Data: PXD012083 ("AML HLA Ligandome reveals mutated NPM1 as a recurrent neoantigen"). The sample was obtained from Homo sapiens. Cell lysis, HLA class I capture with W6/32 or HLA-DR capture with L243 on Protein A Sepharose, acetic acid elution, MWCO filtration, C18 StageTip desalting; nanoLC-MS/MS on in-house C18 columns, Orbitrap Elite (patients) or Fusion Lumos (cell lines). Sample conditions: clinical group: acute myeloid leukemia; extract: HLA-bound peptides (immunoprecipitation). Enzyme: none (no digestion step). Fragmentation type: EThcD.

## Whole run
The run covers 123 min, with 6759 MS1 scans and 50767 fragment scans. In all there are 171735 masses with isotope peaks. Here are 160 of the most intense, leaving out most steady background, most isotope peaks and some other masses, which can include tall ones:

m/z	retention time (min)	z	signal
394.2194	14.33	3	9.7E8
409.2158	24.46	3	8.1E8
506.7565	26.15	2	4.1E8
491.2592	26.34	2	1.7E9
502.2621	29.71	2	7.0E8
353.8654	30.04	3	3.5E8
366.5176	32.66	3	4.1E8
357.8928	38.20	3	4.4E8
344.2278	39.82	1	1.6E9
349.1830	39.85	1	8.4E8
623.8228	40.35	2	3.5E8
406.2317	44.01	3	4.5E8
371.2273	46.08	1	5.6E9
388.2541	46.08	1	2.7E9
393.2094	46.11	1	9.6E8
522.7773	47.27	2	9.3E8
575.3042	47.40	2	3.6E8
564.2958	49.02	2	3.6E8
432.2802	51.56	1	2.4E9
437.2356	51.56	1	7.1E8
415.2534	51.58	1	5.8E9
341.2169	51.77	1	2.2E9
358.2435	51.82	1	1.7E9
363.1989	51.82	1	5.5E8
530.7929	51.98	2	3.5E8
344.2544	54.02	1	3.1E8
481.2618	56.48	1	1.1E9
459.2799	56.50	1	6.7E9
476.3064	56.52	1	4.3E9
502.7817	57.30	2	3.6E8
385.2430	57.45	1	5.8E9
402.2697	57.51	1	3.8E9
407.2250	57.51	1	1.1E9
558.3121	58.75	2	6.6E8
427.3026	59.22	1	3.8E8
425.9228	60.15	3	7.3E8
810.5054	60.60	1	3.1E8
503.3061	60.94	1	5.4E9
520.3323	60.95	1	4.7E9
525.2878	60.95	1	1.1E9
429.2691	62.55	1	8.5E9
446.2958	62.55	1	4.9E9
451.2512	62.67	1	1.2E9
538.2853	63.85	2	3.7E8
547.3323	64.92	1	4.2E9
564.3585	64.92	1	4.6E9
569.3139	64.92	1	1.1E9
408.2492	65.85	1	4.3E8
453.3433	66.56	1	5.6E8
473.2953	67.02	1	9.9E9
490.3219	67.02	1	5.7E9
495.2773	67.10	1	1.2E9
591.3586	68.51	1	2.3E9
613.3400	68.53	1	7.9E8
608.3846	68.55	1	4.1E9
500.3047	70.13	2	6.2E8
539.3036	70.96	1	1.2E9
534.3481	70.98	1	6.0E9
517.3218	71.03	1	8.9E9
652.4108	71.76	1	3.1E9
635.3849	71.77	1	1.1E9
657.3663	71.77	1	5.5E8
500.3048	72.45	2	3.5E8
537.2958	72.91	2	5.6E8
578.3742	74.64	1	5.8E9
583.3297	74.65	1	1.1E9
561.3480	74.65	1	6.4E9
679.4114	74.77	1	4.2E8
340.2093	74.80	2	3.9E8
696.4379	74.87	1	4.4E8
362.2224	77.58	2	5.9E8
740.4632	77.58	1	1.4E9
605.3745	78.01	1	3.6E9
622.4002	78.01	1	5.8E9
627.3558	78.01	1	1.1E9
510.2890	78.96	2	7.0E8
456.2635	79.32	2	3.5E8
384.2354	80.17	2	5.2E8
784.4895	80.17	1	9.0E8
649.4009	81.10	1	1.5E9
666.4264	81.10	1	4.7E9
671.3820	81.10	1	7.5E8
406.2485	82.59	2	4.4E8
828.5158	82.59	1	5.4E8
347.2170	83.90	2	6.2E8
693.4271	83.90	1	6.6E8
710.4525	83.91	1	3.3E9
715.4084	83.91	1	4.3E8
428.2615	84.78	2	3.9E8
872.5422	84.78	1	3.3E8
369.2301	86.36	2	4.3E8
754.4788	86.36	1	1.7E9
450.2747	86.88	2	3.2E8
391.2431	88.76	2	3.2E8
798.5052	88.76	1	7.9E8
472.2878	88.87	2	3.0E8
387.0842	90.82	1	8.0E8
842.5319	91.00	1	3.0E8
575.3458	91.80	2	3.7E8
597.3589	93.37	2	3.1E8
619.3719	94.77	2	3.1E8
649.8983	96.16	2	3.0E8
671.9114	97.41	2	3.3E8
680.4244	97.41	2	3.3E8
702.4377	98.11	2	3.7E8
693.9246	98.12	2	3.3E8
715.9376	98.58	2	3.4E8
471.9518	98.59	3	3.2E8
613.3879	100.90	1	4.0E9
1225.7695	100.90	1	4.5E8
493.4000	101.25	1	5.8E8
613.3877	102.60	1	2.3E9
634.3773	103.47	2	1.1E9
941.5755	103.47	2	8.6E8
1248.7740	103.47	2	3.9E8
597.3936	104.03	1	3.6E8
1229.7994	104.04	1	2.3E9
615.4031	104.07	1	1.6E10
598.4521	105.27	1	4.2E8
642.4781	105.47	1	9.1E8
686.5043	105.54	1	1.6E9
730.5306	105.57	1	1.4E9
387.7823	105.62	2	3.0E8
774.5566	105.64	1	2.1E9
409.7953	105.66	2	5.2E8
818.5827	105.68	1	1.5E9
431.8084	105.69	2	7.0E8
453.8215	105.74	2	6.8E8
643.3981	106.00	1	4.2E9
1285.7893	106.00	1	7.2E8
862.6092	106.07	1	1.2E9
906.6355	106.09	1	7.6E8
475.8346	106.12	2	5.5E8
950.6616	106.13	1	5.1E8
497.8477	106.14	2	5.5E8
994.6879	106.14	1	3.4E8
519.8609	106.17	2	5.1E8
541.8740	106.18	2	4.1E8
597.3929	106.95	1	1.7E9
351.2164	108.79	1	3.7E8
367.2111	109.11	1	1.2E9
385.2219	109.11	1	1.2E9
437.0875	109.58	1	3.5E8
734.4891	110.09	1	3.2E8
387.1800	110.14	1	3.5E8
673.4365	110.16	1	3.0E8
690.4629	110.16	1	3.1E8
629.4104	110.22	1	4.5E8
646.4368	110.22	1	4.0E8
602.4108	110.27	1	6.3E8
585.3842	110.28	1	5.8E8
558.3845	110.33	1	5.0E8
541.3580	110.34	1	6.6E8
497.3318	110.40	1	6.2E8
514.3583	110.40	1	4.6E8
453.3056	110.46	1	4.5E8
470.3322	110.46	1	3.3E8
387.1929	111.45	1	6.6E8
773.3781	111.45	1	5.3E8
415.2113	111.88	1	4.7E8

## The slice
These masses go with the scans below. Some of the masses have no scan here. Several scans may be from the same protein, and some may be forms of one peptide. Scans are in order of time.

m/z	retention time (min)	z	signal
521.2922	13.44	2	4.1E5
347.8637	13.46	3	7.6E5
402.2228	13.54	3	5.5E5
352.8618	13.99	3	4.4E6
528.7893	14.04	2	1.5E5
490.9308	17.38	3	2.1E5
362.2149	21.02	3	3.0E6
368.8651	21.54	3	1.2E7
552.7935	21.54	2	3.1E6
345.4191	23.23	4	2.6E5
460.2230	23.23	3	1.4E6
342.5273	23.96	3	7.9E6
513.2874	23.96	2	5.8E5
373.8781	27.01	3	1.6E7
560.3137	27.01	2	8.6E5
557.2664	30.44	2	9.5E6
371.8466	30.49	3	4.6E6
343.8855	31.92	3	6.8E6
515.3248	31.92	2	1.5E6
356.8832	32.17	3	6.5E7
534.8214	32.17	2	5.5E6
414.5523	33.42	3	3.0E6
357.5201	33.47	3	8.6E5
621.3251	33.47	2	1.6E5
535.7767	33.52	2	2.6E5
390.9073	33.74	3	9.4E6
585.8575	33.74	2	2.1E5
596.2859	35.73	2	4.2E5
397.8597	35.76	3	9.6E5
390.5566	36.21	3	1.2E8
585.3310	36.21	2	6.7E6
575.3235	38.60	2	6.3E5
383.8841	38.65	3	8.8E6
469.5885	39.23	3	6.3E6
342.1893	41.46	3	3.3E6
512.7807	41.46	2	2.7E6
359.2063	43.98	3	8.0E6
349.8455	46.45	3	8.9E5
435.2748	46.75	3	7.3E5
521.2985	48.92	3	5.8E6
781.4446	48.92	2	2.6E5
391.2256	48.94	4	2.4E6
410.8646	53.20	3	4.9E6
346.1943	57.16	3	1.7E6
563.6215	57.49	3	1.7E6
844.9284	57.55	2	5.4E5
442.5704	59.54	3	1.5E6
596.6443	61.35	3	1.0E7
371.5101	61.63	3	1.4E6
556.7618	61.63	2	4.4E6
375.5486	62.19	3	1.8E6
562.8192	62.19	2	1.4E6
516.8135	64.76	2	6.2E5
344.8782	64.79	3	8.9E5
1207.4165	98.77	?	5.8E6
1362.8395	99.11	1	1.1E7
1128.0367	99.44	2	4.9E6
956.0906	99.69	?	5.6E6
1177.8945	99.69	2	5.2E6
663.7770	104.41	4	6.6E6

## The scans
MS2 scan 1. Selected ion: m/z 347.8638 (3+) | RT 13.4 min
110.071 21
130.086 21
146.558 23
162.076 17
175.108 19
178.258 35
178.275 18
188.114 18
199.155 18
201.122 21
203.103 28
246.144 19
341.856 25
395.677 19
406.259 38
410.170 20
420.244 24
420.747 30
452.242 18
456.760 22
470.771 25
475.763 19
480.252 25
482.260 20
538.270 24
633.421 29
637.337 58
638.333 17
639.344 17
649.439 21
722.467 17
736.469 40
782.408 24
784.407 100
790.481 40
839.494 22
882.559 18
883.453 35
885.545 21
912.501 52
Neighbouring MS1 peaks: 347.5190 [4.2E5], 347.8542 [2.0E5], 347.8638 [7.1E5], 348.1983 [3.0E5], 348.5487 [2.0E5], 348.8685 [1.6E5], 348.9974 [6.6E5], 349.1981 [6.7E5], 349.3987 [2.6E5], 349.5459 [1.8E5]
What each peak is: 649.439 -> y5 | 736.469 -> y6 | 839.494 -> y7 | 420.244 -> y7++ | 470.771 -> y8++ | 406.259 -> z3 | 633.421 -> z5 | 203.103 -> b2 | 410.170 -> c4 | 538.270 -> c5 | 637.337 -> c6 | 784.407 -> c7 | 912.501 -> c8 | 456.760 -> c8++ | 130.086 -> y1-NH3 | 175.108 -> a2 | 341.856 -> prec-H2O+++
Best hit: TTCSKVFKK
How sure: 99%
Other possibilities: none close
Source protein: Zinc finger protein 526 (ZNF526, Q8TF50)

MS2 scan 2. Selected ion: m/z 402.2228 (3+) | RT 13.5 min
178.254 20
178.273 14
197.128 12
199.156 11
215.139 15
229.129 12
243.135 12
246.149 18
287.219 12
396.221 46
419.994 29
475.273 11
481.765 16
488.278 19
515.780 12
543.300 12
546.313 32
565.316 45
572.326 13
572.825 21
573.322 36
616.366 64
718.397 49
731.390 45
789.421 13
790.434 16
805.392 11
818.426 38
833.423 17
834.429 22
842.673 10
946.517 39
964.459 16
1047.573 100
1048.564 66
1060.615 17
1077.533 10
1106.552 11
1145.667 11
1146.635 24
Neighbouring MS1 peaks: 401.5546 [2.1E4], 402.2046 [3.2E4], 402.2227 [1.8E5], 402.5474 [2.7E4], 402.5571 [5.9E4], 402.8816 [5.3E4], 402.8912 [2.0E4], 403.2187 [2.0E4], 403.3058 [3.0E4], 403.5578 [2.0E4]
What each peak is: 246.149 -> y4++ | 481.765 -> y8++ | 475.273 -> z4 | 718.397 -> z6 | 833.423 -> z7 | 243.135 -> b2 | 515.780 -> b9++ | 488.278 -> c4 | 616.366 -> c5 | 731.390 -> c6 | 818.426 -> c7 | 946.517 -> c8 | 1047.573 -> c9 | 834.429 -> z7+H | 215.139 -> a2 | 396.221 -> prec-H2O+++
Best hit: EIIDKDSKTR
How sure: 99%
Other possibilities: none close
Source protein: Mitochondrial disaggregase (CLPB, Q9H078)

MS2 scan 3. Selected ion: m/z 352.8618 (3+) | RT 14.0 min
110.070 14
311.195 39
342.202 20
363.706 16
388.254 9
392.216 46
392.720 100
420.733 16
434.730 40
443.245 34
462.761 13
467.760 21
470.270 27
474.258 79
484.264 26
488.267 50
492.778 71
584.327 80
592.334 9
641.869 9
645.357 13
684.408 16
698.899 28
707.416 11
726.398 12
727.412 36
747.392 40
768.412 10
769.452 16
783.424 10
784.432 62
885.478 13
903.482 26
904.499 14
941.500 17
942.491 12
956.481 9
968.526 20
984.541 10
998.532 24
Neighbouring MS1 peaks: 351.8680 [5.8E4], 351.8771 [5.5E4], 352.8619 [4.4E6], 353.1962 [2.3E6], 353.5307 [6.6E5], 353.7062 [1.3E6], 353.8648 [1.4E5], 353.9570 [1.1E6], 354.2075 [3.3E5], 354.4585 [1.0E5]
What each peak is: 584.327 -> z6 | 747.392 -> z7 | 903.482 -> z8 | 434.730 -> b7++ | 484.264 -> b8++ | 311.195 -> c2 | 474.258 -> c3 | 727.412 -> c5 | 784.432 -> c6 | 392.720 -> c6++ | 885.478 -> c7 | 443.245 -> c7++ | 984.541 -> c8 | 492.778 -> c8++ | 904.499 -> z8+H | 726.398 -> c5-H | 783.424 -> c6-H | 110.070 -> imm. H
Best hit: HRYRPGTVA
How sure: 99%
Other possibilities: none close
Source protein: Histone H3.1 (H3C1, P68431) (or a close relative)

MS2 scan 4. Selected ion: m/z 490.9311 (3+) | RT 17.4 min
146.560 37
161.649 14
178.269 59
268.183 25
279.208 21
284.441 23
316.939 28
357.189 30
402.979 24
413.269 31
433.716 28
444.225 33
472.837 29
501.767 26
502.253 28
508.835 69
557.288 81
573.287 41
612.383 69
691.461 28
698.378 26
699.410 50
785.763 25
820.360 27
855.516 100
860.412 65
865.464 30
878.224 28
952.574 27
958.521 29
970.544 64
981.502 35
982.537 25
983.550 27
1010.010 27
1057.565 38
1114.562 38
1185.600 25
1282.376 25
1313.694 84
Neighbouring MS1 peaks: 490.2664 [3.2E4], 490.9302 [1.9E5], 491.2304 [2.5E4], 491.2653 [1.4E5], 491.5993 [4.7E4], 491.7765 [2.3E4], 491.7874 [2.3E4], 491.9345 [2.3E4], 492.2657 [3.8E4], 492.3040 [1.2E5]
What each peak is: 502.253 -> z4 | 860.412 -> z7 | 557.288 -> z9++ | 612.383 -> c5 | 699.410 -> c6 | 855.516 -> c7 | 970.544 -> c8 | 1057.565 -> c9 | 1313.694 -> c11
Best hit: EVLRPSRDSQQR
How sure: 99%
Other possibilities: none close
Source protein: Probable RNA polymerase II nuclear localization protein SLC7A6OS (SLC7A6OS, Q96CW6)

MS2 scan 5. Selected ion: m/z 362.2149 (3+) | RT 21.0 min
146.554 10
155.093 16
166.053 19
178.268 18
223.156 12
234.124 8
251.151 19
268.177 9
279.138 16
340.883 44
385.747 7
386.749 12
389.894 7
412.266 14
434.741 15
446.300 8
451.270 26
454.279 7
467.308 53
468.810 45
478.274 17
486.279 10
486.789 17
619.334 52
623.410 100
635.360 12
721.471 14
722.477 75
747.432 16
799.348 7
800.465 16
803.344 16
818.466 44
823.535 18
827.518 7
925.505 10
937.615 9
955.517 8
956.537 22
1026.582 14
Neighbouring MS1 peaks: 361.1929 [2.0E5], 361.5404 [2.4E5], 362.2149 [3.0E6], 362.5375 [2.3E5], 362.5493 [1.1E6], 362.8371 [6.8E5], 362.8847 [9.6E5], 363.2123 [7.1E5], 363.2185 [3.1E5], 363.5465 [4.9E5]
What each peak is: 166.053 -> y1 | 279.138 -> y2 | 635.360 -> y5 | 486.279 -> y8++ | 619.334 -> z5 | 747.432 -> z6 | 818.466 -> z7 | 955.517 -> z8 | 478.274 -> z8++ | 251.151 -> b2 | 268.177 -> c2 | 467.308 -> c4 | 623.410 -> c5 | 722.477 -> c6 | 823.535 -> c7 | 412.266 -> c7++ | 468.810 -> c8++ | 454.279 -> y8-CH4SO++ | 956.537 -> z8+H | 721.471 -> c6-H | 223.156 -> a2 | 340.883 -> prec-CH4SO+++
Best hit: IHAKRVTIM(+15.99)
How sure: 99%
Other possibilities: none close
Source protein: Histone H3.1 (H3C1, P68431) (or a close relative)

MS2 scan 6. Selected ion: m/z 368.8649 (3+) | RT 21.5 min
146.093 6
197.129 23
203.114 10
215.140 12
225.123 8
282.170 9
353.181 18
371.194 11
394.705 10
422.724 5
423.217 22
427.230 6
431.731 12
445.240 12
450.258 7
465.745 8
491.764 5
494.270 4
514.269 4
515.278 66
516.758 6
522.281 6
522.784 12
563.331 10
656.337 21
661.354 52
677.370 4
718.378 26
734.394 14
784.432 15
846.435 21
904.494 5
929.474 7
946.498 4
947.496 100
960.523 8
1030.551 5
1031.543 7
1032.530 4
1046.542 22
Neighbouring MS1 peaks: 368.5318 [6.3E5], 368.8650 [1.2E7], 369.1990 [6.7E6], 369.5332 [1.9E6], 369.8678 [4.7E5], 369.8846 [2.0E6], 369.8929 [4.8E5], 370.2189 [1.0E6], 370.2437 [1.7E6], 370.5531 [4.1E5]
What each peak is: 563.331 -> y4 | 282.170 -> y4++ | 677.370 -> y5 | 734.394 -> y6 | 431.731 -> y7++ | 450.258 -> z3 | 661.354 -> z5 | 718.378 -> z6 | 846.435 -> z7 | 371.194 -> b3 | 445.240 -> c4 | 656.337 -> c6 | 784.432 -> c7 | 947.496 -> c8 | 423.217 -> y7-NH3++ | 960.523 -> z8+H | 225.123 -> b2-H2O | 353.181 -> b3-H2O | 215.140 -> a2
Best hit: EIQGNPKYR
How sure: 99%
Other possibilities: none close
Source protein: Myosin-binding protein H (MYBPH, Q13203)

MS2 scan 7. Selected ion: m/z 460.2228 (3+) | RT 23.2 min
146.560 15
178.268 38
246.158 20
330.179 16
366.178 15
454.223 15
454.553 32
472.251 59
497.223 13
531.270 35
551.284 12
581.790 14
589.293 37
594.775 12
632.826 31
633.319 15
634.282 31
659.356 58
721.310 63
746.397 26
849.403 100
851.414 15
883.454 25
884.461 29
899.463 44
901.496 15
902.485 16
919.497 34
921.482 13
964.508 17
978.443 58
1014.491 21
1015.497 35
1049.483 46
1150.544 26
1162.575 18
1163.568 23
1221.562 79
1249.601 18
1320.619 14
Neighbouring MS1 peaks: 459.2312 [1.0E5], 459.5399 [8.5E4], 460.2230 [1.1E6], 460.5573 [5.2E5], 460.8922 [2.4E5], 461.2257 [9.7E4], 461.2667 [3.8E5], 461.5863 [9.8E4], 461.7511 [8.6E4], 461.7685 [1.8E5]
What each peak is: 246.158 -> y2 | 899.463 -> y8 | 589.293 -> y10++ | 531.270 -> z5 | 659.356 -> z6 | 330.179 -> z6++ | 746.397 -> z7 | 883.454 -> z8 | 1014.491 -> z9 | 366.178 -> c3 | 497.223 -> c4 | 634.282 -> c5 | 721.310 -> c6 | 849.403 -> c7 | 978.443 -> c8 | 1049.483 -> c9 | 1150.544 -> c10 | 1221.562 -> c11 | 884.461 -> z8+H | 1015.497 -> z9+H | 1162.575 -> z10+H | 1249.601 -> z11+H | 454.223 -> prec-H2O+++ | 454.553 -> prec-NH3+++ | 1163.568 -> z10+H M+1
Best hit: NSFMHSKEATAR
How sure: 99%
Other possibilities: none close
Source protein: Ribosome quality control complex subunit NEMF (NEMF, O60524)

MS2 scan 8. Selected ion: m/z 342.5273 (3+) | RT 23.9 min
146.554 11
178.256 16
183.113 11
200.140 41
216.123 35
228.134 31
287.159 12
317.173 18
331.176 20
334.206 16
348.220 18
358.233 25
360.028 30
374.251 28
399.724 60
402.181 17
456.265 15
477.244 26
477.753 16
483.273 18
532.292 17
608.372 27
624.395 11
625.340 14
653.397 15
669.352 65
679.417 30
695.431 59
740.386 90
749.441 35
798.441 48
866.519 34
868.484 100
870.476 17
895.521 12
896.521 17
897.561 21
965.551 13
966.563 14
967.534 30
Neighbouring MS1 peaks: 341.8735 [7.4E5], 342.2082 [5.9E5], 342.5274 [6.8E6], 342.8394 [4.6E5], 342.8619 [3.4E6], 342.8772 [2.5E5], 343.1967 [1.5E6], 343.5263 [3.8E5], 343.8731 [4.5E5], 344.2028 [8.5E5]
What each peak is: 374.251 -> y3 | 624.395 -> y5 | 695.431 -> y6 | 348.220 -> y6++ | 798.441 -> y7 | 399.724 -> y7++ | 456.265 -> y8++ | 358.233 -> z3 | 608.372 -> z5 | 679.417 -> z6 | 228.134 -> b2 | 402.181 -> b4 | 532.292 -> c5 | 669.352 -> c6 | 740.386 -> c7 | 868.484 -> c8 | 200.140 -> a2
Best hit: NLCAIHAKR
How sure: 99%
Other possibilities: none close
Source protein: Histone H3.1 (H3C1, P68431) (or a close relative)

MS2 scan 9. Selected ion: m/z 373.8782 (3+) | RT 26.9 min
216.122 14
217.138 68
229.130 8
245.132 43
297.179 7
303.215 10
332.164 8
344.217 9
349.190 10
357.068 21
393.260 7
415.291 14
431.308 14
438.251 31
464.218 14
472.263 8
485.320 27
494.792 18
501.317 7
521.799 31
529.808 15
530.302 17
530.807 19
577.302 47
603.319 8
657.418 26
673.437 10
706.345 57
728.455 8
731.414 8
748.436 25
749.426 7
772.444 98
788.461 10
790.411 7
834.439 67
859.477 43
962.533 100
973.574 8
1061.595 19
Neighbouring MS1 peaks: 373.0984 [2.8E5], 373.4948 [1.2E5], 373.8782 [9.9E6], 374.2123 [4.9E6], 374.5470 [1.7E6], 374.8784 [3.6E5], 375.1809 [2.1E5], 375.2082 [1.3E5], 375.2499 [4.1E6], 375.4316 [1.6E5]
What each peak is: 303.215 -> y2 | 431.308 -> y3 | 673.437 -> y5 | 788.461 -> y6 | 438.251 -> y7++ | 494.792 -> y8++ | 415.291 -> z3 | 657.418 -> z5 | 772.444 -> z6 | 859.477 -> z7 | 245.132 -> b2 | 332.164 -> b3 | 349.190 -> c3 | 464.218 -> c4 | 577.302 -> c5 | 706.345 -> c6 | 834.439 -> c7 | 962.533 -> c8 | 973.574 -> z8+H | 217.138 -> a2
Best hit: MISDIEKKR
How sure: 99%
Other possibilities: none close
Source protein: Centromere protein U (CENPU, Q71F23)

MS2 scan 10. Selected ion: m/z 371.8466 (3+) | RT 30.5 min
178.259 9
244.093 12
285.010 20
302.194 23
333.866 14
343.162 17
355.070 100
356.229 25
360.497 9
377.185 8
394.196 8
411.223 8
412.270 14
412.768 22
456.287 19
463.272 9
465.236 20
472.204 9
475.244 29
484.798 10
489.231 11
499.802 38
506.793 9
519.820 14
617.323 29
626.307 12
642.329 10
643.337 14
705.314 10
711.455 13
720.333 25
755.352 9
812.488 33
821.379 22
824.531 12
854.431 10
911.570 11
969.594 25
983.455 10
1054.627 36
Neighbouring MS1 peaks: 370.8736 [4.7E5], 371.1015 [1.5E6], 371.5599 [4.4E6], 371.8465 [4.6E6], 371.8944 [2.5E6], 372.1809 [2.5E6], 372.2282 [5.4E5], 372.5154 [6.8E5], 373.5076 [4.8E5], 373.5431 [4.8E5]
What each peak is: 411.223 -> y3 | 642.329 -> y5 | 626.307 -> z5 | 755.352 -> z6 | 854.431 -> z7 | 983.455 -> z8 | 244.093 -> b2 | 343.162 -> b3 | 472.204 -> b4 | 489.231 -> c4 | 617.323 -> c5 | 720.333 -> c6 | 821.379 -> c7 | 475.244 -> c8++ | 394.196 -> y3-NH3 | 377.185 -> y6-H2O++
Best hit: NEVEKCTKY
How sure: 99%
Other possibilities: none close
Source protein: Vigilin (HDLBP, Q00341)

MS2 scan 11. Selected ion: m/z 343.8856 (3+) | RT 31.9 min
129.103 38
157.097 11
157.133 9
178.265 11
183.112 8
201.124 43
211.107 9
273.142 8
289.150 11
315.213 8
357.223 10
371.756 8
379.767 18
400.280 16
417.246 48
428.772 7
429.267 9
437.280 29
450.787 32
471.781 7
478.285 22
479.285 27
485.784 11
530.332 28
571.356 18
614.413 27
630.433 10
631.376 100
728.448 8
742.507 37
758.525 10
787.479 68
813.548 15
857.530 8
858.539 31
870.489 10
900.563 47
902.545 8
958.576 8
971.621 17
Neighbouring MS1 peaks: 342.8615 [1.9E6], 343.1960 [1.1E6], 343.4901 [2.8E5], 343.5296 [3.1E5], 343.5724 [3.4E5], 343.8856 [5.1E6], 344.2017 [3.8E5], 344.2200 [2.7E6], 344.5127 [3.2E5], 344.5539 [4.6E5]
What each peak is: 630.433 -> y5 | 758.525 -> y6 | 379.767 -> y6++ | 437.280 -> y7++ | 400.280 -> z3 | 614.413 -> z5 | 742.507 -> z6 | 371.756 -> z6++ | 857.530 -> z7 | 429.267 -> z7++ | 157.097 -> b2 | 289.150 -> c3 | 417.246 -> c4 | 530.332 -> c5 | 631.376 -> c6 | 787.479 -> c7 | 900.563 -> c8 | 450.787 -> c8++ | 858.539 -> z7+H | 129.103 -> a2
Best hit: GVDKLTRLK
How sure: 99%
Other possibilities: none close
Source protein: Protein phosphatase 1 regulatory subunit 7 (PPP1R7, Q15435)

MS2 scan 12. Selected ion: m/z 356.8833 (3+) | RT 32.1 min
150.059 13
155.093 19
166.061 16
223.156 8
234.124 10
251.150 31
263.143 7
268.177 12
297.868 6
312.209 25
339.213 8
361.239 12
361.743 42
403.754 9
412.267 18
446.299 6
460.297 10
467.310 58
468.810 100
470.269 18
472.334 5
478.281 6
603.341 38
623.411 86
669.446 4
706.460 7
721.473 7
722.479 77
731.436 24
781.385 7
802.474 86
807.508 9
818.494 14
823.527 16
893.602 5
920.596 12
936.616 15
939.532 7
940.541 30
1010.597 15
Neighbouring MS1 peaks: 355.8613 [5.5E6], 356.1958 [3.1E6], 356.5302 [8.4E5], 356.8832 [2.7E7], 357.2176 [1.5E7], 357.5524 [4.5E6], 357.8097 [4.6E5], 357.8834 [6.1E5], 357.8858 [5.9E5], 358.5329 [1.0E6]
Relative to scan 5, this peptide measures about 15.99 Da lighter. The peaks in common include scan 5's b2, c2, c4, c5, c6, c7, c7++ and c8++. Shifted by that mass, divided by the ion's charge: scan 5's y1 to 150.059, y2 to 263.143, y8++ to 478.281, z5 to 603.341, z6 to 731.436.
What each peak is: 150.059 -> y1 | 263.143 -> y2 | 818.494 -> y7 | 478.281 -> y8++ | 603.341 -> z5 | 731.436 -> z6 | 802.474 -> z7 | 939.532 -> z8 | 470.269 -> z8++ | 251.150 -> b2 | 403.754 -> b7++ | 460.297 -> b8++ | 268.177 -> c2 | 339.213 -> c3 | 467.310 -> c4 | 623.411 -> c5 | 312.209 -> c5++ | 722.479 -> c6 | 361.743 -> c6++ | 823.527 -> c7 | 412.267 -> c7++ | 936.616 -> c8 | 468.810 -> c8++ | 940.541 -> z8+H | 721.473 -> c6-H | 223.156 -> a2
Best hit: IHAKRVTIM
How sure: 99%
Other possibilities: none close
Source protein: Histone H3.1 (H3C1, P68431) (or a close relative)

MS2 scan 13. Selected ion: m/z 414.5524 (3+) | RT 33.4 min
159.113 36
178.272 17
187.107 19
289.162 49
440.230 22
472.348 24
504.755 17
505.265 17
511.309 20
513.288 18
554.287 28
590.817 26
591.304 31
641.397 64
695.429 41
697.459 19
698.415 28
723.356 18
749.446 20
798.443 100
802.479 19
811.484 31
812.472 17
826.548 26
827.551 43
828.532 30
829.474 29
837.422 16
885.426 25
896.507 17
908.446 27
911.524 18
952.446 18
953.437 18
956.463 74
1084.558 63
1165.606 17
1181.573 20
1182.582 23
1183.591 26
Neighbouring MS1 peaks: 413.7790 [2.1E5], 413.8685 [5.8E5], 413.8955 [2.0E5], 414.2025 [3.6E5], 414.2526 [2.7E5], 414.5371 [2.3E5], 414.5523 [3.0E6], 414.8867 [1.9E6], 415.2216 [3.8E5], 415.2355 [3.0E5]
Compared with scan 8, the neutral mass is about 216.08 Da heavier. Shared peaks include scan 8's y6 and y7. Moved by the same mass: scan 8's c6 to 885.426 (c8 here), c7 to 956.463 (c9 here), c8 to 1084.558 (c10 here).
What each peak is: 511.309 -> y4 | 695.429 -> y6 | 798.443 -> y7 | 911.524 -> y8 | 513.288 -> y9++ | 885.426 -> c8 | 956.463 -> c9 | 1084.558 -> c10
Best hit: DTNLCAIHAKR
How sure: 99%
Other possibilities: none close
Source protein: Histone H3.1 (H3C1, P68431) (or a close relative)

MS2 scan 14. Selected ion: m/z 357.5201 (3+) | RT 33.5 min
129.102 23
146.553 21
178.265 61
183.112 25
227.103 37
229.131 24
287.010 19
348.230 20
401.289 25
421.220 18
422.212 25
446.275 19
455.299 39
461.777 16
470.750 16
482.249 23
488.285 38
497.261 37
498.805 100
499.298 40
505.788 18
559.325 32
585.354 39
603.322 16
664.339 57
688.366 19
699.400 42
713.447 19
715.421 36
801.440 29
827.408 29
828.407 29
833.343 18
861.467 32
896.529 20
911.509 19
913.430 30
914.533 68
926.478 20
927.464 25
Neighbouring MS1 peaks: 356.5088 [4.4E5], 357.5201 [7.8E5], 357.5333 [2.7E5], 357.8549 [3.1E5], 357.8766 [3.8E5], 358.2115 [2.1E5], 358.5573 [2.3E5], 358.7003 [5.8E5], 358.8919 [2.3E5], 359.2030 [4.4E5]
What each peak is: 421.220 -> y4 | 422.212 -> y7++ | 664.339 -> z6 | 827.408 -> z7 | 926.478 -> z8 | 861.467 -> c7 | 828.407 -> z7+H
Best hit: QVYMKPPAH
How sure: 90%
Other possibilities: none close
Source protein: Vigilin (HDLBP, Q00341)

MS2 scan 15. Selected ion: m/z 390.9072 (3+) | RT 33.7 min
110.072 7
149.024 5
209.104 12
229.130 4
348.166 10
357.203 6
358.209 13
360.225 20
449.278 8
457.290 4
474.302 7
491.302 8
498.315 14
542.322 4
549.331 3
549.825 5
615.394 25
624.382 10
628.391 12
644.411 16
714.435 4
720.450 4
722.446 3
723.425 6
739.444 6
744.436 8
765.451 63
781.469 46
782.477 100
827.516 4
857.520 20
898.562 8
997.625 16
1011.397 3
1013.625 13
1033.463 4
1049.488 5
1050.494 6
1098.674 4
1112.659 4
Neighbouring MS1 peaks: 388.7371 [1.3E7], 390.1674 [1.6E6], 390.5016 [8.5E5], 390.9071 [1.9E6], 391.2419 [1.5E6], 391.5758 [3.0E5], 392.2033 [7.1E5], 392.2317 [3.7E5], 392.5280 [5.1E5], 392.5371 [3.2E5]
What each peak is: 457.290 -> y7++ | 449.278 -> z7++ | 549.331 -> z9++ | 615.394 -> c6 | 744.436 -> c7 | 857.520 -> c8 | 1013.625 -> c9 | 714.435 -> z5+H | 827.516 -> z6+H | 898.562 -> z7+H | 997.625 -> z8+H | 1098.674 -> z9+H
Best hit: GTVALREIRR
How sure: 99%
Other possibilities: none close
Source protein: Histone H3.1 (H3C1, P68431) (or a close relative)

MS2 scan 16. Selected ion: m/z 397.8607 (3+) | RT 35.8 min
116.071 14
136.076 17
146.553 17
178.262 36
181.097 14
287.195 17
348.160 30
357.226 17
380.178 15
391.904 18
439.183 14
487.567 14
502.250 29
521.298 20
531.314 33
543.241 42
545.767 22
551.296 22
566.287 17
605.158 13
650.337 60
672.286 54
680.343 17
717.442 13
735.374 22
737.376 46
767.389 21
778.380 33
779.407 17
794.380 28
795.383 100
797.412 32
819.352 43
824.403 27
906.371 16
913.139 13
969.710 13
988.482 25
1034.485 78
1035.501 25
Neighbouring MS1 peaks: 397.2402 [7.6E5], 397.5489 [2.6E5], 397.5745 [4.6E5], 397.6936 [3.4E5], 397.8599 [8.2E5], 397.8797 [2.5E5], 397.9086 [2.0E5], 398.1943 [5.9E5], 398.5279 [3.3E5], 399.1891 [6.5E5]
What each peak is: 502.250 -> y8++ | 545.767 -> y9++ | 287.195 -> z2 | 521.298 -> z4 | 650.337 -> z5 | 737.376 -> z6 | 824.403 -> z7 | 439.183 -> b4 | 543.241 -> c5 | 672.286 -> c6 | 819.352 -> c7 | 906.371 -> c8 | 1034.485 -> c9 | 735.374 -> y6-H2O | 136.076 -> imm. Y
Best hit: TSYSSEFSKR
How sure: 99%
Other possibilities: none close
Source protein: Exocyst complex component 7 (EXOC7, Q9UPT5)

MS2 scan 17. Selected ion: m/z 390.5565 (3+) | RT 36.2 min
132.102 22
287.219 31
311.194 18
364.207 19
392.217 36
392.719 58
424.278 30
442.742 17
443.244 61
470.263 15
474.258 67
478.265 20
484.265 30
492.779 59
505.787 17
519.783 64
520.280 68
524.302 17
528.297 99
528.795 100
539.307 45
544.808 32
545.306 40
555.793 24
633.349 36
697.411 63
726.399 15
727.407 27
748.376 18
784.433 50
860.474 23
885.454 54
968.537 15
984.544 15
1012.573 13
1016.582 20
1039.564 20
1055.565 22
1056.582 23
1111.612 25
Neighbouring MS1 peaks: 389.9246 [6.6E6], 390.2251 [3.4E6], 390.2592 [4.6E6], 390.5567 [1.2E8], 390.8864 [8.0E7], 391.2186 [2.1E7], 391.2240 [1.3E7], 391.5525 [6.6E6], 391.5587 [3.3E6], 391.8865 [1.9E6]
Relative to scan 3, this peptide measures about 113.08 Da heavier. Shared peaks include that scan's c2, c3, c5, c6, c6++, c7++, c8 and c8++. Moved by the same mass: that scan's z6 to 697.411 (z7 here), z7 to 860.474 (z8 here), z8 to 1016.582 (z9 here).
What each peak is: 132.102 -> y1 | 697.411 -> z7 | 860.474 -> z8 | 1016.582 -> z9 | 484.265 -> b8++ | 519.783 -> b9++ | 311.194 -> c2 | 474.258 -> c3 | 727.407 -> c5 | 364.207 -> c5++ | 784.433 -> c6 | 392.719 -> c6++ | 443.244 -> c7++ | 984.544 -> c8 | 492.779 -> c8++ | 528.297 -> c9++ | 726.399 -> c5-H | 520.280 -> b9++ M+1 | 528.795 -> c9++ M+1
Best hit: HRYRPGTVAL
How sure: 99%
Other possibilities: none close
Source protein: Histone H3.1 (H3C1, P68431) (or a close relative)

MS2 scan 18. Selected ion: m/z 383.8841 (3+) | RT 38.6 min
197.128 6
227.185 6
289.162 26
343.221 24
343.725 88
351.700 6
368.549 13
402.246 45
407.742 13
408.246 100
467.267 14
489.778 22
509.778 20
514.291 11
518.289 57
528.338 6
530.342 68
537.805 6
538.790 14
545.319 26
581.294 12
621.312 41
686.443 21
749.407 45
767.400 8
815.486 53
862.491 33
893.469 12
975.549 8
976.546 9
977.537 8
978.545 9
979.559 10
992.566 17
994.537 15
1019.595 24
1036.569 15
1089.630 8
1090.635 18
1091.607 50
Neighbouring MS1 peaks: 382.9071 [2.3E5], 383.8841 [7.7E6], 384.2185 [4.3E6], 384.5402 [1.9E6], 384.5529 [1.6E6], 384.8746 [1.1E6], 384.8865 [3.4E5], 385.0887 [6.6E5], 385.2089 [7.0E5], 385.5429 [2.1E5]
What each peak is: 621.312 -> z5 | 749.407 -> z6 | 862.491 -> z7 | 509.778 -> b8++ | 289.162 -> c2 | 402.246 -> c3 | 530.342 -> c4 | 686.443 -> c5 | 343.725 -> c5++ | 815.486 -> c6 | 408.246 -> c6++ | 978.545 -> c7 | 489.778 -> c7++ | 518.289 -> c8++ | 1019.595 -> z8+H | 977.537 -> c7-H
Best hit: DRIKREYGL
How sure: 99%
Other possibilities: none close
Source protein: Ribosome-releasing factor 2, mitochondrial (GFM2, Q969S9)

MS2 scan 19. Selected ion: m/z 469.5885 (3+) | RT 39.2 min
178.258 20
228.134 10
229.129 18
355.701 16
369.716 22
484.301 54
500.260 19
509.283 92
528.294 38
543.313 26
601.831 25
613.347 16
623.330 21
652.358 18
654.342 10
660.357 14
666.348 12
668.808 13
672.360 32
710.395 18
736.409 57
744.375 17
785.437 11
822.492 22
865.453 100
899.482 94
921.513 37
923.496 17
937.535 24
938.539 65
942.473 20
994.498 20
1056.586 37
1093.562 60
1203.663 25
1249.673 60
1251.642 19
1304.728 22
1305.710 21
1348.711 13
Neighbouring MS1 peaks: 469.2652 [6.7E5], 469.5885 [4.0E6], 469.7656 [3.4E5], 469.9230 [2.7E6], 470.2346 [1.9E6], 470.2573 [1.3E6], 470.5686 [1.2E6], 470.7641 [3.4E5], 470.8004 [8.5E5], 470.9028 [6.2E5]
What each peak is: 660.357 -> y10++ | 543.313 -> z4 | 672.360 -> z5 | 785.437 -> z6 | 899.482 -> z7 | 528.294 -> z8++ | 601.831 -> z9++ | 652.358 -> z10++ | 509.283 -> c4 | 623.330 -> c5 | 736.409 -> c6 | 865.453 -> c7 | 994.498 -> c8 | 1093.562 -> c9 | 1249.673 -> c10 | 1056.586 -> z8+H | 1203.663 -> z9+H | 228.134 -> int(NI)
Best hit: STFRNIEEVRR
How sure: 99%
Other possibilities: none close
Source protein: DENN domain-containing protein 3 (DENND3, A2RUS2)

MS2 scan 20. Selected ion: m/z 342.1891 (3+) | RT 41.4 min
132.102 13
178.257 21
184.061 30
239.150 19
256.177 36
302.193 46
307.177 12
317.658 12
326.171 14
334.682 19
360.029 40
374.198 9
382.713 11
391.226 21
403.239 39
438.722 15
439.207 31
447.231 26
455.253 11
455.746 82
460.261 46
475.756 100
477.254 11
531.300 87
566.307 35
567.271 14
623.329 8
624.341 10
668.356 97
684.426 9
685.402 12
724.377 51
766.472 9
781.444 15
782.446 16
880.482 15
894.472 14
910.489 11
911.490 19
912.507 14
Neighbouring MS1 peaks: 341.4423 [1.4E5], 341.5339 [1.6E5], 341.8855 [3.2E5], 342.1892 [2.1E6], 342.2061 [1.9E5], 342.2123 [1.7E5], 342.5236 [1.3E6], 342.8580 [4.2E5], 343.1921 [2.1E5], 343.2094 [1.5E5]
What each peak is: 132.102 -> y1 | 566.307 -> z5 | 623.329 -> z6 | 724.377 -> z7 | 880.482 -> z8 | 326.171 -> b6++ | 382.713 -> b7++ | 447.231 -> b8++ | 302.193 -> c2 | 403.239 -> c3 | 460.261 -> c4 | 531.300 -> c5 | 668.356 -> c6 | 334.682 -> c6++ | 781.444 -> c7 | 391.226 -> c7++ | 910.489 -> c8 | 455.746 -> c8++ | 317.658 -> b6-NH3++ | 374.198 -> b7-NH3++ | 438.722 -> b8-NH3++
Best hit: QRTGAHLEL
How sure: 99%
Other possibilities: none close
Source protein: Vigilin (HDLBP, Q00341)

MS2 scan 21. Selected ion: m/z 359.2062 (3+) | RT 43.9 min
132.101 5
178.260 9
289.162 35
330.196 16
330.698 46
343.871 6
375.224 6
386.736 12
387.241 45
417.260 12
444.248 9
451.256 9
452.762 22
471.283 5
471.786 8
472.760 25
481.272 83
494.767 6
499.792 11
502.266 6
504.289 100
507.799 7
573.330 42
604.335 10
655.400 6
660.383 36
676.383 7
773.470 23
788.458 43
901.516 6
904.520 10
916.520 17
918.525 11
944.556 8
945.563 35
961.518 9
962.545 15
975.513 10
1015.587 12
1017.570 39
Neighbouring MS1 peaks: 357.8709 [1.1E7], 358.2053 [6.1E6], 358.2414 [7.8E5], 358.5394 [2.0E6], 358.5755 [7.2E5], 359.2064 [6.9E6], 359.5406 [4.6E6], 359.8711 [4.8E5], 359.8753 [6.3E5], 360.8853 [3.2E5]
What each peak is: 132.101 -> y1 | 676.383 -> y6 | 573.330 -> z5 | 788.458 -> z7 | 944.556 -> z8 | 444.248 -> b7++ | 472.760 -> b8++ | 289.162 -> c2 | 417.260 -> c3 | 504.289 -> c4 | 660.383 -> c5 | 330.698 -> c5++ | 773.470 -> c6 | 387.241 -> c6++ | 904.520 -> c7 | 452.762 -> c7++ | 481.272 -> c8++ | 471.786 -> y8-H2O++ | 945.563 -> z8+H
Best hit: DRKSRLMGL
How sure: 99%
Other possibilities: none close
Source protein: T-complex protein 1 subunit epsilon (CCT5, P48643)

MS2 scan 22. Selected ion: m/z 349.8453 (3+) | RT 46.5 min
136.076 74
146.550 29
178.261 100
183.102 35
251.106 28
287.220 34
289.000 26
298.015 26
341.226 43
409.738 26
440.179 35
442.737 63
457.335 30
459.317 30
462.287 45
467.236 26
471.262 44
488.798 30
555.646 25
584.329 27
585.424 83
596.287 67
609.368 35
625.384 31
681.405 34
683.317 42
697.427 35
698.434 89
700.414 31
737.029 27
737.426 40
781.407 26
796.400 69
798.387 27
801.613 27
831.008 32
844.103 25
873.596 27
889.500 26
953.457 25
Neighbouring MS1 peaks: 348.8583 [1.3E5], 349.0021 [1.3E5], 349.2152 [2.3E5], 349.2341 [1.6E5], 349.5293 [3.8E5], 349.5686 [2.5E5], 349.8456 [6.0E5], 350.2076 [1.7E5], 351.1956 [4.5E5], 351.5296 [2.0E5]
What each peak is: 625.384 -> y5 | 442.737 -> y8++ | 609.368 -> z5 | 781.407 -> z7 | 251.106 -> b2 | 440.179 -> c4 | 596.287 -> c5 | 683.317 -> c6 | 796.400 -> c7 | 467.236 -> c8++ | 136.076 -> imm. Y
Best hit: YSDGRSLHL
How sure: 99%
Other possibilities: none close
Source protein: Cell division cycle-associated protein 2 (CDCA2, Q69YH5)

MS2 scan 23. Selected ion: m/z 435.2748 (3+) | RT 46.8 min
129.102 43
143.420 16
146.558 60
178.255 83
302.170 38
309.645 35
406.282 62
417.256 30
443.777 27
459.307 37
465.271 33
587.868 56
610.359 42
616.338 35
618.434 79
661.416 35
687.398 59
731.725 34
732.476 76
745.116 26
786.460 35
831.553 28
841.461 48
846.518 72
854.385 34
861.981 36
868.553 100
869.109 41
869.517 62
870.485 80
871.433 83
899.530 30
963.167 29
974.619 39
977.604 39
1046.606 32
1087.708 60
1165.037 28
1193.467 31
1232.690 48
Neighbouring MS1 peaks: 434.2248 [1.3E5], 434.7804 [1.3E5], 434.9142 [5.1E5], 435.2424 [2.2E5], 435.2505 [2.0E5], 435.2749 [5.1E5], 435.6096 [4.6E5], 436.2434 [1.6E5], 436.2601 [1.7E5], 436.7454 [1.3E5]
What each peak is: 459.307 -> z4 | 687.398 -> z6 | 786.460 -> z7 | 899.530 -> z8 | 1046.606 -> z9 | 406.282 -> c3 | 618.434 -> c5 | 732.476 -> c6 | 846.518 -> c7 | 974.619 -> c8 | 1087.708 -> c9 | 587.868 -> c10++ | 129.102 -> y1-H2O
Best hit: KLFLVNNKISK
How sure: 99%
Other possibilities: none close
Source protein: Protein phosphatase 1 regulatory subunit 7 (PPP1R7, Q15435)

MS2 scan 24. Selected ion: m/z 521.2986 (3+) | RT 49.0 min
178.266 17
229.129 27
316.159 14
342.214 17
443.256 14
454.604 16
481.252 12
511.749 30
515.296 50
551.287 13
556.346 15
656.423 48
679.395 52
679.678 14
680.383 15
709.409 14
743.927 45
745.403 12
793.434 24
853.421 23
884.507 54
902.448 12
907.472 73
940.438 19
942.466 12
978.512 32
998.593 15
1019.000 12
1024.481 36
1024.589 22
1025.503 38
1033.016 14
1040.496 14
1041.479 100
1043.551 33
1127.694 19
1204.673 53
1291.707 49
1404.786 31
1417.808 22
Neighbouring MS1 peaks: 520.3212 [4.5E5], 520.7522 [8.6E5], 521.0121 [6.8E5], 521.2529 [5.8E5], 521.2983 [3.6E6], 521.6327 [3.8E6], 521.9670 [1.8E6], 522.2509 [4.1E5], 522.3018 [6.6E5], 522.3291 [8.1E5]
What each peak is: 1127.694 -> y10 | 454.604 -> y12+++ | 656.423 -> z6 | 884.507 -> z8 | 556.346 -> z10++ | 481.252 -> b9++ | 551.287 -> c5 | 679.395 -> c6 | 793.434 -> c7 | 907.472 -> c8 | 978.512 -> c9 | 1204.673 -> c11 | 1291.707 -> c12 | 1404.786 -> c13 | 515.296 -> prec-H2O+++ | 342.214 -> int(VKN)
Best hit: EAPHVKNNAIISLR
How sure: 99%
Other possibilities: none close
Source protein: Zinc transporter ZIP10 (SLC39A10, Q9ULF5)

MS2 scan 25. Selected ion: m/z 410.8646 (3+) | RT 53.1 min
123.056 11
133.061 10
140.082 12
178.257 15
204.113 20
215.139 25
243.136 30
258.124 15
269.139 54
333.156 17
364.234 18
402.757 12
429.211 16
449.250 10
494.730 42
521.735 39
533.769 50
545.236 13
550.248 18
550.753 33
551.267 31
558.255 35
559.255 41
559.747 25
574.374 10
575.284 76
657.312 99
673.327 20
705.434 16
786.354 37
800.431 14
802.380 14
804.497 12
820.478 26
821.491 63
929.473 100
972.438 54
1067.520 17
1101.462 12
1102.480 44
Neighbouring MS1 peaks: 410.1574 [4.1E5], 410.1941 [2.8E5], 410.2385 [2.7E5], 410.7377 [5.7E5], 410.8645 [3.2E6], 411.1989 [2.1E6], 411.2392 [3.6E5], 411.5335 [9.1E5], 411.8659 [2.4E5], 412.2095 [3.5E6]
What each peak is: 545.236 -> y4 | 673.327 -> y5 | 802.380 -> y6 | 494.730 -> y7++ | 559.255 -> y8++ | 657.312 -> z5 | 786.354 -> z6 | 972.438 -> z7 | 1101.462 -> z8 | 243.136 -> b2 | 429.211 -> b3 | 558.255 -> b4 | 575.284 -> c4 | 800.431 -> c6 | 929.473 -> c7 | 533.769 -> c8++ | 550.248 -> y8-H2O++ | 1102.480 -> z8+H | 215.139 -> a2
Best hit: IEWEKPEHY
How sure: 99%
Other possibilities: none close
Source protein: Flap endonuclease GEN homolog 1 (GEN1, Q17RS7)

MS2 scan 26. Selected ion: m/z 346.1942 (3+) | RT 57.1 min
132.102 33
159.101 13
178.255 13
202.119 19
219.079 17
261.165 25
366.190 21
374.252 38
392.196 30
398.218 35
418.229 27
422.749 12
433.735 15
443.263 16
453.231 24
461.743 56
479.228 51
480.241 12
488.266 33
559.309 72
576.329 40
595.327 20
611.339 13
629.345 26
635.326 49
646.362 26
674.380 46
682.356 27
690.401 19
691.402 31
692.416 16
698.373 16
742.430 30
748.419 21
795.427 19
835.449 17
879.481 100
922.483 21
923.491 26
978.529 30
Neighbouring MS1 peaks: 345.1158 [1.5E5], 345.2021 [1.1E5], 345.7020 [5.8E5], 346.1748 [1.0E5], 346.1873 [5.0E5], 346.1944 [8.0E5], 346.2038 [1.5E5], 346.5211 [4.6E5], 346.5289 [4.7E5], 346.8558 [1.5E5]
What each peak is: 611.339 -> y4 | 698.373 -> y5 | 795.427 -> y6 | 398.218 -> y6++ | 433.735 -> y7++ | 159.101 -> z1 | 595.327 -> z4 | 682.356 -> z5 | 443.263 -> c5 | 629.345 -> c6 | 742.430 -> c7 | 879.481 -> c8
Best hit: VAAPSWLHR
How sure: 99%
Other possibilities: none close
Source protein: Vigilin (HDLBP, Q00341)

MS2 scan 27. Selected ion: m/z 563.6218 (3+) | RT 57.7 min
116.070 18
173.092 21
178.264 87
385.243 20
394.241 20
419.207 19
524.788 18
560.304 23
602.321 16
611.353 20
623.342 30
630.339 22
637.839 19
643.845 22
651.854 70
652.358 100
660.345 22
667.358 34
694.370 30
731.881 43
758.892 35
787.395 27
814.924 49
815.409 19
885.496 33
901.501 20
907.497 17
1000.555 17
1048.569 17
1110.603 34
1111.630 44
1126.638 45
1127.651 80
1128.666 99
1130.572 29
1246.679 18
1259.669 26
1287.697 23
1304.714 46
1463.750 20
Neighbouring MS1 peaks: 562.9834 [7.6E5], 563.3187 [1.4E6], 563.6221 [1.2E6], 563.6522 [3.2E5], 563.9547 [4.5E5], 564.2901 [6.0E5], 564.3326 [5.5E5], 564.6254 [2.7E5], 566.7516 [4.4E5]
What each peak is: 116.070 -> y1 | 173.092 -> y2 | 637.839 -> y13++ | 758.892 -> b15++ | 787.395 -> b16++ | 560.304 -> c5 | 1246.679 -> c12 | 667.358 -> c13++ | 731.881 -> c14++ | 1259.669 -> z13+H | 1000.555 -> b9-H2O
Best hit: DGLEKAIYKGPGSEAGP
How sure: 99%
Other possibilities: none close
Source protein: Catechol O-methyltransferase (COMT, P21964)

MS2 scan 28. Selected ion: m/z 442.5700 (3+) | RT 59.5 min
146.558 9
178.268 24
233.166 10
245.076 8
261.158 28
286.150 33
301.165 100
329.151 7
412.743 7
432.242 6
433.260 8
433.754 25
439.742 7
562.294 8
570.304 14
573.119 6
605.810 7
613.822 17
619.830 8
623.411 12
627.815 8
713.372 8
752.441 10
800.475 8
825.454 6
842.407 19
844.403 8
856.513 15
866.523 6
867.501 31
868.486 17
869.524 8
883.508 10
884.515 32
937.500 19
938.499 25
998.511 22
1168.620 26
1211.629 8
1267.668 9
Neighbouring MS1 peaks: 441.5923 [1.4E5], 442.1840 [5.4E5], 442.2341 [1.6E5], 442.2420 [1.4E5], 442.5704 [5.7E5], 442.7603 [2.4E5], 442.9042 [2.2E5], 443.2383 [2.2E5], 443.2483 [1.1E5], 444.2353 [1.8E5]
What each peak is: 412.743 -> y7++ | 570.304 -> y9++ | 613.822 -> y10++ | 937.500 -> z8 | 562.294 -> z9++ | 605.810 -> z10++ | 713.372 -> c6 | 842.407 -> c7 | 998.511 -> c8 | 1168.620 -> c10 | 1211.629 -> z10+H
Best hit: VSWEPPERLGR
How sure: 99%
Other possibilities: none close
Source protein: Myosin-binding protein H (MYBPH, Q13203)

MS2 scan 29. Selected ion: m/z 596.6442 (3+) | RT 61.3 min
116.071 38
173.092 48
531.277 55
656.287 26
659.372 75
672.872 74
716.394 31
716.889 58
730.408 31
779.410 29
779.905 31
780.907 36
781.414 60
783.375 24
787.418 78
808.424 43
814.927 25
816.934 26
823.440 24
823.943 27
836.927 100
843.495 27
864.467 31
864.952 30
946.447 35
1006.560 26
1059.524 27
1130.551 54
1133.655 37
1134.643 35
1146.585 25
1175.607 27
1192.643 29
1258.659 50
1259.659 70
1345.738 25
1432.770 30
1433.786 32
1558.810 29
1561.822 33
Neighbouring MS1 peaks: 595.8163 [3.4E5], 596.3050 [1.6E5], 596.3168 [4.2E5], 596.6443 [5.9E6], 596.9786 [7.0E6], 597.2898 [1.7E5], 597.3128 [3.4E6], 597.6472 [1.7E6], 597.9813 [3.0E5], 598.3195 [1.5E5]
Against scan 27, this peptide measures about 99.07 Da heavier. Recurring here: scan 27's y1 and y2. Moved by the same mass, divided by the ion's charge: that scan's b15++ to 808.424 (b16++ here), b16++ to 836.927 (b17++ here), c5 to 659.372 (c6 here), c12 to 1345.738 (c13 here), c13++ to 716.889 (c14++ here).
What each peak is: 116.071 -> y1 | 173.092 -> y2 | 1146.585 -> y12 | 787.418 -> y16++ | 783.375 -> z9 | 946.447 -> z10 | 1059.524 -> z11 | 1130.551 -> z12 | 1258.659 -> z13 | 779.410 -> z16++ | 808.424 -> b16++ | 836.927 -> b17++ | 531.277 -> c5 | 659.372 -> c6 | 730.408 -> c7 | 843.495 -> c8 | 1006.560 -> c9 | 1134.643 -> c10 | 1345.738 -> c13 | 1432.770 -> c14 | 716.889 -> c14++ | 1561.822 -> c15 | 781.414 -> c15++ | 816.934 -> c16++ | 656.287 -> z8+H | 1259.659 -> z13+H | 1558.810 -> z16+H | 779.905 -> z16++ M+1
Best hit: VDGLEKAIYKGPGSEAGP
How sure: 99%
Other possibilities: none close
Source protein: Catechol O-methyltransferase (COMT, P21964)

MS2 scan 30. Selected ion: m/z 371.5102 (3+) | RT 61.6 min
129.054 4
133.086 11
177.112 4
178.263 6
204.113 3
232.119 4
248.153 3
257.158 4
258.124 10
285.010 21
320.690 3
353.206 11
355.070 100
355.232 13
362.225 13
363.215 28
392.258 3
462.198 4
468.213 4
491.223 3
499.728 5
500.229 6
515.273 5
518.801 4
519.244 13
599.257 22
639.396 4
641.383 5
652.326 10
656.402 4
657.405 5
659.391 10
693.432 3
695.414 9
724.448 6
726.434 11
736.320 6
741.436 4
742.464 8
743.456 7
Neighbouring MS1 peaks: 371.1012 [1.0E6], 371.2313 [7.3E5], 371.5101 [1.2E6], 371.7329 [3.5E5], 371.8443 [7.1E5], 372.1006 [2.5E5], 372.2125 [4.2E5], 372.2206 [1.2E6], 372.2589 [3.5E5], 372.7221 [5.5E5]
What each peak is: 515.273 -> z4 | 652.326 -> z5 | 462.198 -> c3 | 599.257 -> c4 | 736.320 -> c5 | 499.728 -> c7++ | 500.229 -> c7++ M+1
Best hit: EEWHHYVL
How sure: 90%
Other possibilities: none close
Source protein: Calsyntenin-1 (CLSTN1, O94985)

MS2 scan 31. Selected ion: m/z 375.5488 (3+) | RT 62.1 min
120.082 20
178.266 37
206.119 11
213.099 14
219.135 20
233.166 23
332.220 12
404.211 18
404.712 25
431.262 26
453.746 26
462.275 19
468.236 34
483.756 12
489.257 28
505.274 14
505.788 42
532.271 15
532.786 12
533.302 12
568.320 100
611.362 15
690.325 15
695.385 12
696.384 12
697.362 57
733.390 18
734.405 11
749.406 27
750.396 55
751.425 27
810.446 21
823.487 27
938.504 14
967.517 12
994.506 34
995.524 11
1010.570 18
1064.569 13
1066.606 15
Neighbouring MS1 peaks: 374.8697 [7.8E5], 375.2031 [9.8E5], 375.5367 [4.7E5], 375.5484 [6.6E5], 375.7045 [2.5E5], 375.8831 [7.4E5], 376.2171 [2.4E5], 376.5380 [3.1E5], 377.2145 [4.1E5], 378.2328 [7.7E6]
What each peak is: 219.135 -> y2 | 332.220 -> y3 | 695.385 -> z6 | 823.487 -> z7 | 938.504 -> z8 | 505.274 -> z9++ | 431.262 -> c4 | 568.320 -> c5 | 697.362 -> c6 | 810.446 -> c7 | 462.275 -> c8++ | 1010.570 -> c9 | 505.788 -> c9++
Best hit: VADKHELLSL
How sure: 99%
Other possibilities: none close
Source protein: Eukaryotic translation initiation factor 3 subunit H (EIF3H, O15372)

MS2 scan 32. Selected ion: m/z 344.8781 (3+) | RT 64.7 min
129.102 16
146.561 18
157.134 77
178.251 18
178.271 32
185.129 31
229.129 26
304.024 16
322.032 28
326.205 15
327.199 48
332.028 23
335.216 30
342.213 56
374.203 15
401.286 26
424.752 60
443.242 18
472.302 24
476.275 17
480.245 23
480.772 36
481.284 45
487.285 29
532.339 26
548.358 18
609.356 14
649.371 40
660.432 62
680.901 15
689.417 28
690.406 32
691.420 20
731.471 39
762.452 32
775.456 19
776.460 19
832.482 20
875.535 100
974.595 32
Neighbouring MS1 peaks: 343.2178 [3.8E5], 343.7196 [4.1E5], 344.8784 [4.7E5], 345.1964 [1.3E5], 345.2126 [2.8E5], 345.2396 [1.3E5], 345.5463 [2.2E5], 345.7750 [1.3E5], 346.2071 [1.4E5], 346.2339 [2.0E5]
What each peak is: 401.286 -> y3 | 548.358 -> y4 | 424.752 -> y7++ | 532.339 -> z4 | 660.432 -> z5 | 775.456 -> z6 | 832.482 -> z7 | 185.129 -> b2 | 374.203 -> c4 | 649.371 -> c6 | 762.452 -> c7 | 875.535 -> c8 | 157.134 -> a2 | 776.460 -> z6 M+1
Best hit: ALGDKFLLR
How sure: 99%
Other possibilities: none close
Source protein: Myosin-binding protein H (MYBPH, Q13203)

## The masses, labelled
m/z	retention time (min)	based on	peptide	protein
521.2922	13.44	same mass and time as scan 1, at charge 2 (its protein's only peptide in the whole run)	TTCSKVFKK	ZNF526 (rests on one peptide)
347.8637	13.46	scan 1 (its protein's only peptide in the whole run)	TTCSKVFKK	ZNF526 (rests on one peptide)
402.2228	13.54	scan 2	EIIDKDSKTR	CLPB
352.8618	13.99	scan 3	HRYRPGTVA	H3C1 (or a close relative)
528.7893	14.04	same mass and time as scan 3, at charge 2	HRYRPGTVA	H3C1 (or a close relative)
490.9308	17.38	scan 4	EVLRPSRDSQQR	SLC7A6OS
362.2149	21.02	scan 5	IHAKRVTIM(+15.99)	H3C1 (or a close relative)
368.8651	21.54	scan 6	EIQGNPKYR	MYBPH
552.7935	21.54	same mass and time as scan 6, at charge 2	EIQGNPKYR	MYBPH
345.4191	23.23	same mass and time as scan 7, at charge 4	NSFMHSKEATAR	NEMF
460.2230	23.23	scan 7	NSFMHSKEATAR	NEMF
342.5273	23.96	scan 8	NLCAIHAKR	H3C1 (or a close relative)
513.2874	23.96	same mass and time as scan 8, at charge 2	NLCAIHAKR	H3C1 (or a close relative)
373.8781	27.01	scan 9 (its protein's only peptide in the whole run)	MISDIEKKR	CENPU (rests on one peptide)
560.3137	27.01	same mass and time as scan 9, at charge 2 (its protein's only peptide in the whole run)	MISDIEKKR	CENPU (rests on one peptide)
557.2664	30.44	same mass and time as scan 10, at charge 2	NEVEKCTKY	HDLBP
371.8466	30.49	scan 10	NEVEKCTKY	HDLBP
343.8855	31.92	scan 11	GVDKLTRLK	PPP1R7
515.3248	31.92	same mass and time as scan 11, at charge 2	GVDKLTRLK	PPP1R7
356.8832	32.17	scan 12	IHAKRVTIM	H3C1 (or a close relative)
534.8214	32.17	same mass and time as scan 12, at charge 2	IHAKRVTIM	H3C1 (or a close relative)
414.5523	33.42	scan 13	DTNLCAIHAKR	H3C1 (or a close relative)
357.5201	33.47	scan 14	QVYMKPPAH	HDLBP
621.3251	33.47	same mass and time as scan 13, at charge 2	DTNLCAIHAKR	H3C1 (or a close relative)
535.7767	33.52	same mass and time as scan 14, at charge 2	QVYMKPPAH	HDLBP
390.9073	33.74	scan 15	GTVALREIRR	H3C1 (or a close relative)
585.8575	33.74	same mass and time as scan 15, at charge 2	GTVALREIRR	H3C1 (or a close relative)
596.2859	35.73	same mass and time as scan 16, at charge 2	TSYSSEFSKR	EXOC7
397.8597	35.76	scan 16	TSYSSEFSKR	EXOC7
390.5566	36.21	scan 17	HRYRPGTVAL	H3C1 (or a close relative)
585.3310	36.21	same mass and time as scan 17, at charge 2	HRYRPGTVAL	H3C1 (or a close relative)
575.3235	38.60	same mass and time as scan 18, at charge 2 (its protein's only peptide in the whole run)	DRIKREYGL	GFM2 (rests on one peptide)
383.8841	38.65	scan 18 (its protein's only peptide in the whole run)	DRIKREYGL	GFM2 (rests on one peptide)
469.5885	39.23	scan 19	STFRNIEEVRR	DENND3
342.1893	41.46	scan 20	QRTGAHLEL	HDLBP
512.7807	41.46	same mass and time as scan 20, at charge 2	QRTGAHLEL	HDLBP
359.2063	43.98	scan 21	DRKSRLMGL	CCT5
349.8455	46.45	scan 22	YSDGRSLHL	CDCA2
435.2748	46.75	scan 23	KLFLVNNKISK	PPP1R7
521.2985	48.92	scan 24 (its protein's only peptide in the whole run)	EAPHVKNNAIISLR	SLC39A10 (rests on one peptide)
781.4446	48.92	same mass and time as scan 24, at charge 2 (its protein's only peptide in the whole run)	EAPHVKNNAIISLR	SLC39A10 (rests on one peptide)
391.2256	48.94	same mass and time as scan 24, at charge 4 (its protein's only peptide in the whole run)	EAPHVKNNAIISLR	SLC39A10 (rests on one peptide)
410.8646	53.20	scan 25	IEWEKPEHY	GEN1
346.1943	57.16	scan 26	VAAPSWLHR	HDLBP
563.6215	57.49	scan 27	DGLEKAIYKGPGSEAGP	COMT
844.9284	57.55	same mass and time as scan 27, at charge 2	DGLEKAIYKGPGSEAGP	COMT
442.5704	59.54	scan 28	VSWEPPERLGR	MYBPH
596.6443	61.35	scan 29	VDGLEKAIYKGPGSEAGP	COMT
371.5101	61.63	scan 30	EEWHHYVL	CLSTN1
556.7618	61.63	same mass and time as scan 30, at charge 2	EEWHHYVL	CLSTN1
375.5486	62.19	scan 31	VADKHELLSL	EIF3H
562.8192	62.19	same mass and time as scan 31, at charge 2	VADKHELLSL	EIF3H
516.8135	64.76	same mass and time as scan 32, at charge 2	ALGDKFLLR	MYBPH
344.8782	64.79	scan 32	ALGDKFLLR	MYBPH
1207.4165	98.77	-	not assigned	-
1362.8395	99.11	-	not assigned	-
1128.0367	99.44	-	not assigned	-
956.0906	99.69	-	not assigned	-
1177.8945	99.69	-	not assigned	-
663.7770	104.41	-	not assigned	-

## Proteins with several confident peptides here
- Scans 3, 5, 8, 12, 13, 15 and 17: 6 peptides of Histone H3.1 (H3C1, P68431). These scans cover residues 40-54 and 107-121 of its 136 residues. Each could also come from a close relative.
- Scans 6, 28 and 32: 3 peptides of Myosin-binding protein H (MYBPH, Q13203). These scans cover residues 89-99, 136-144 and 421-429 of its 477 residues.
- Scans 10, 14, 20 and 26: 4 peptides of Vigilin (HDLBP, Q00341). These scans cover residues 109-117, 369-377, 561-569 and 1208-1216 of its 1268 residues.
- Scans 11 and 23: 2 peptides of Protein phosphatase 1 regulatory subunit 7 (PPP1R7, Q15435). These scans cover residues 159-178 of its 360 residues.
- Scans 27 and 29: 2 peptides of Catechol O-methyltransferase (COMT, P21964). These scans cover residues 254-271 of its 271 residues.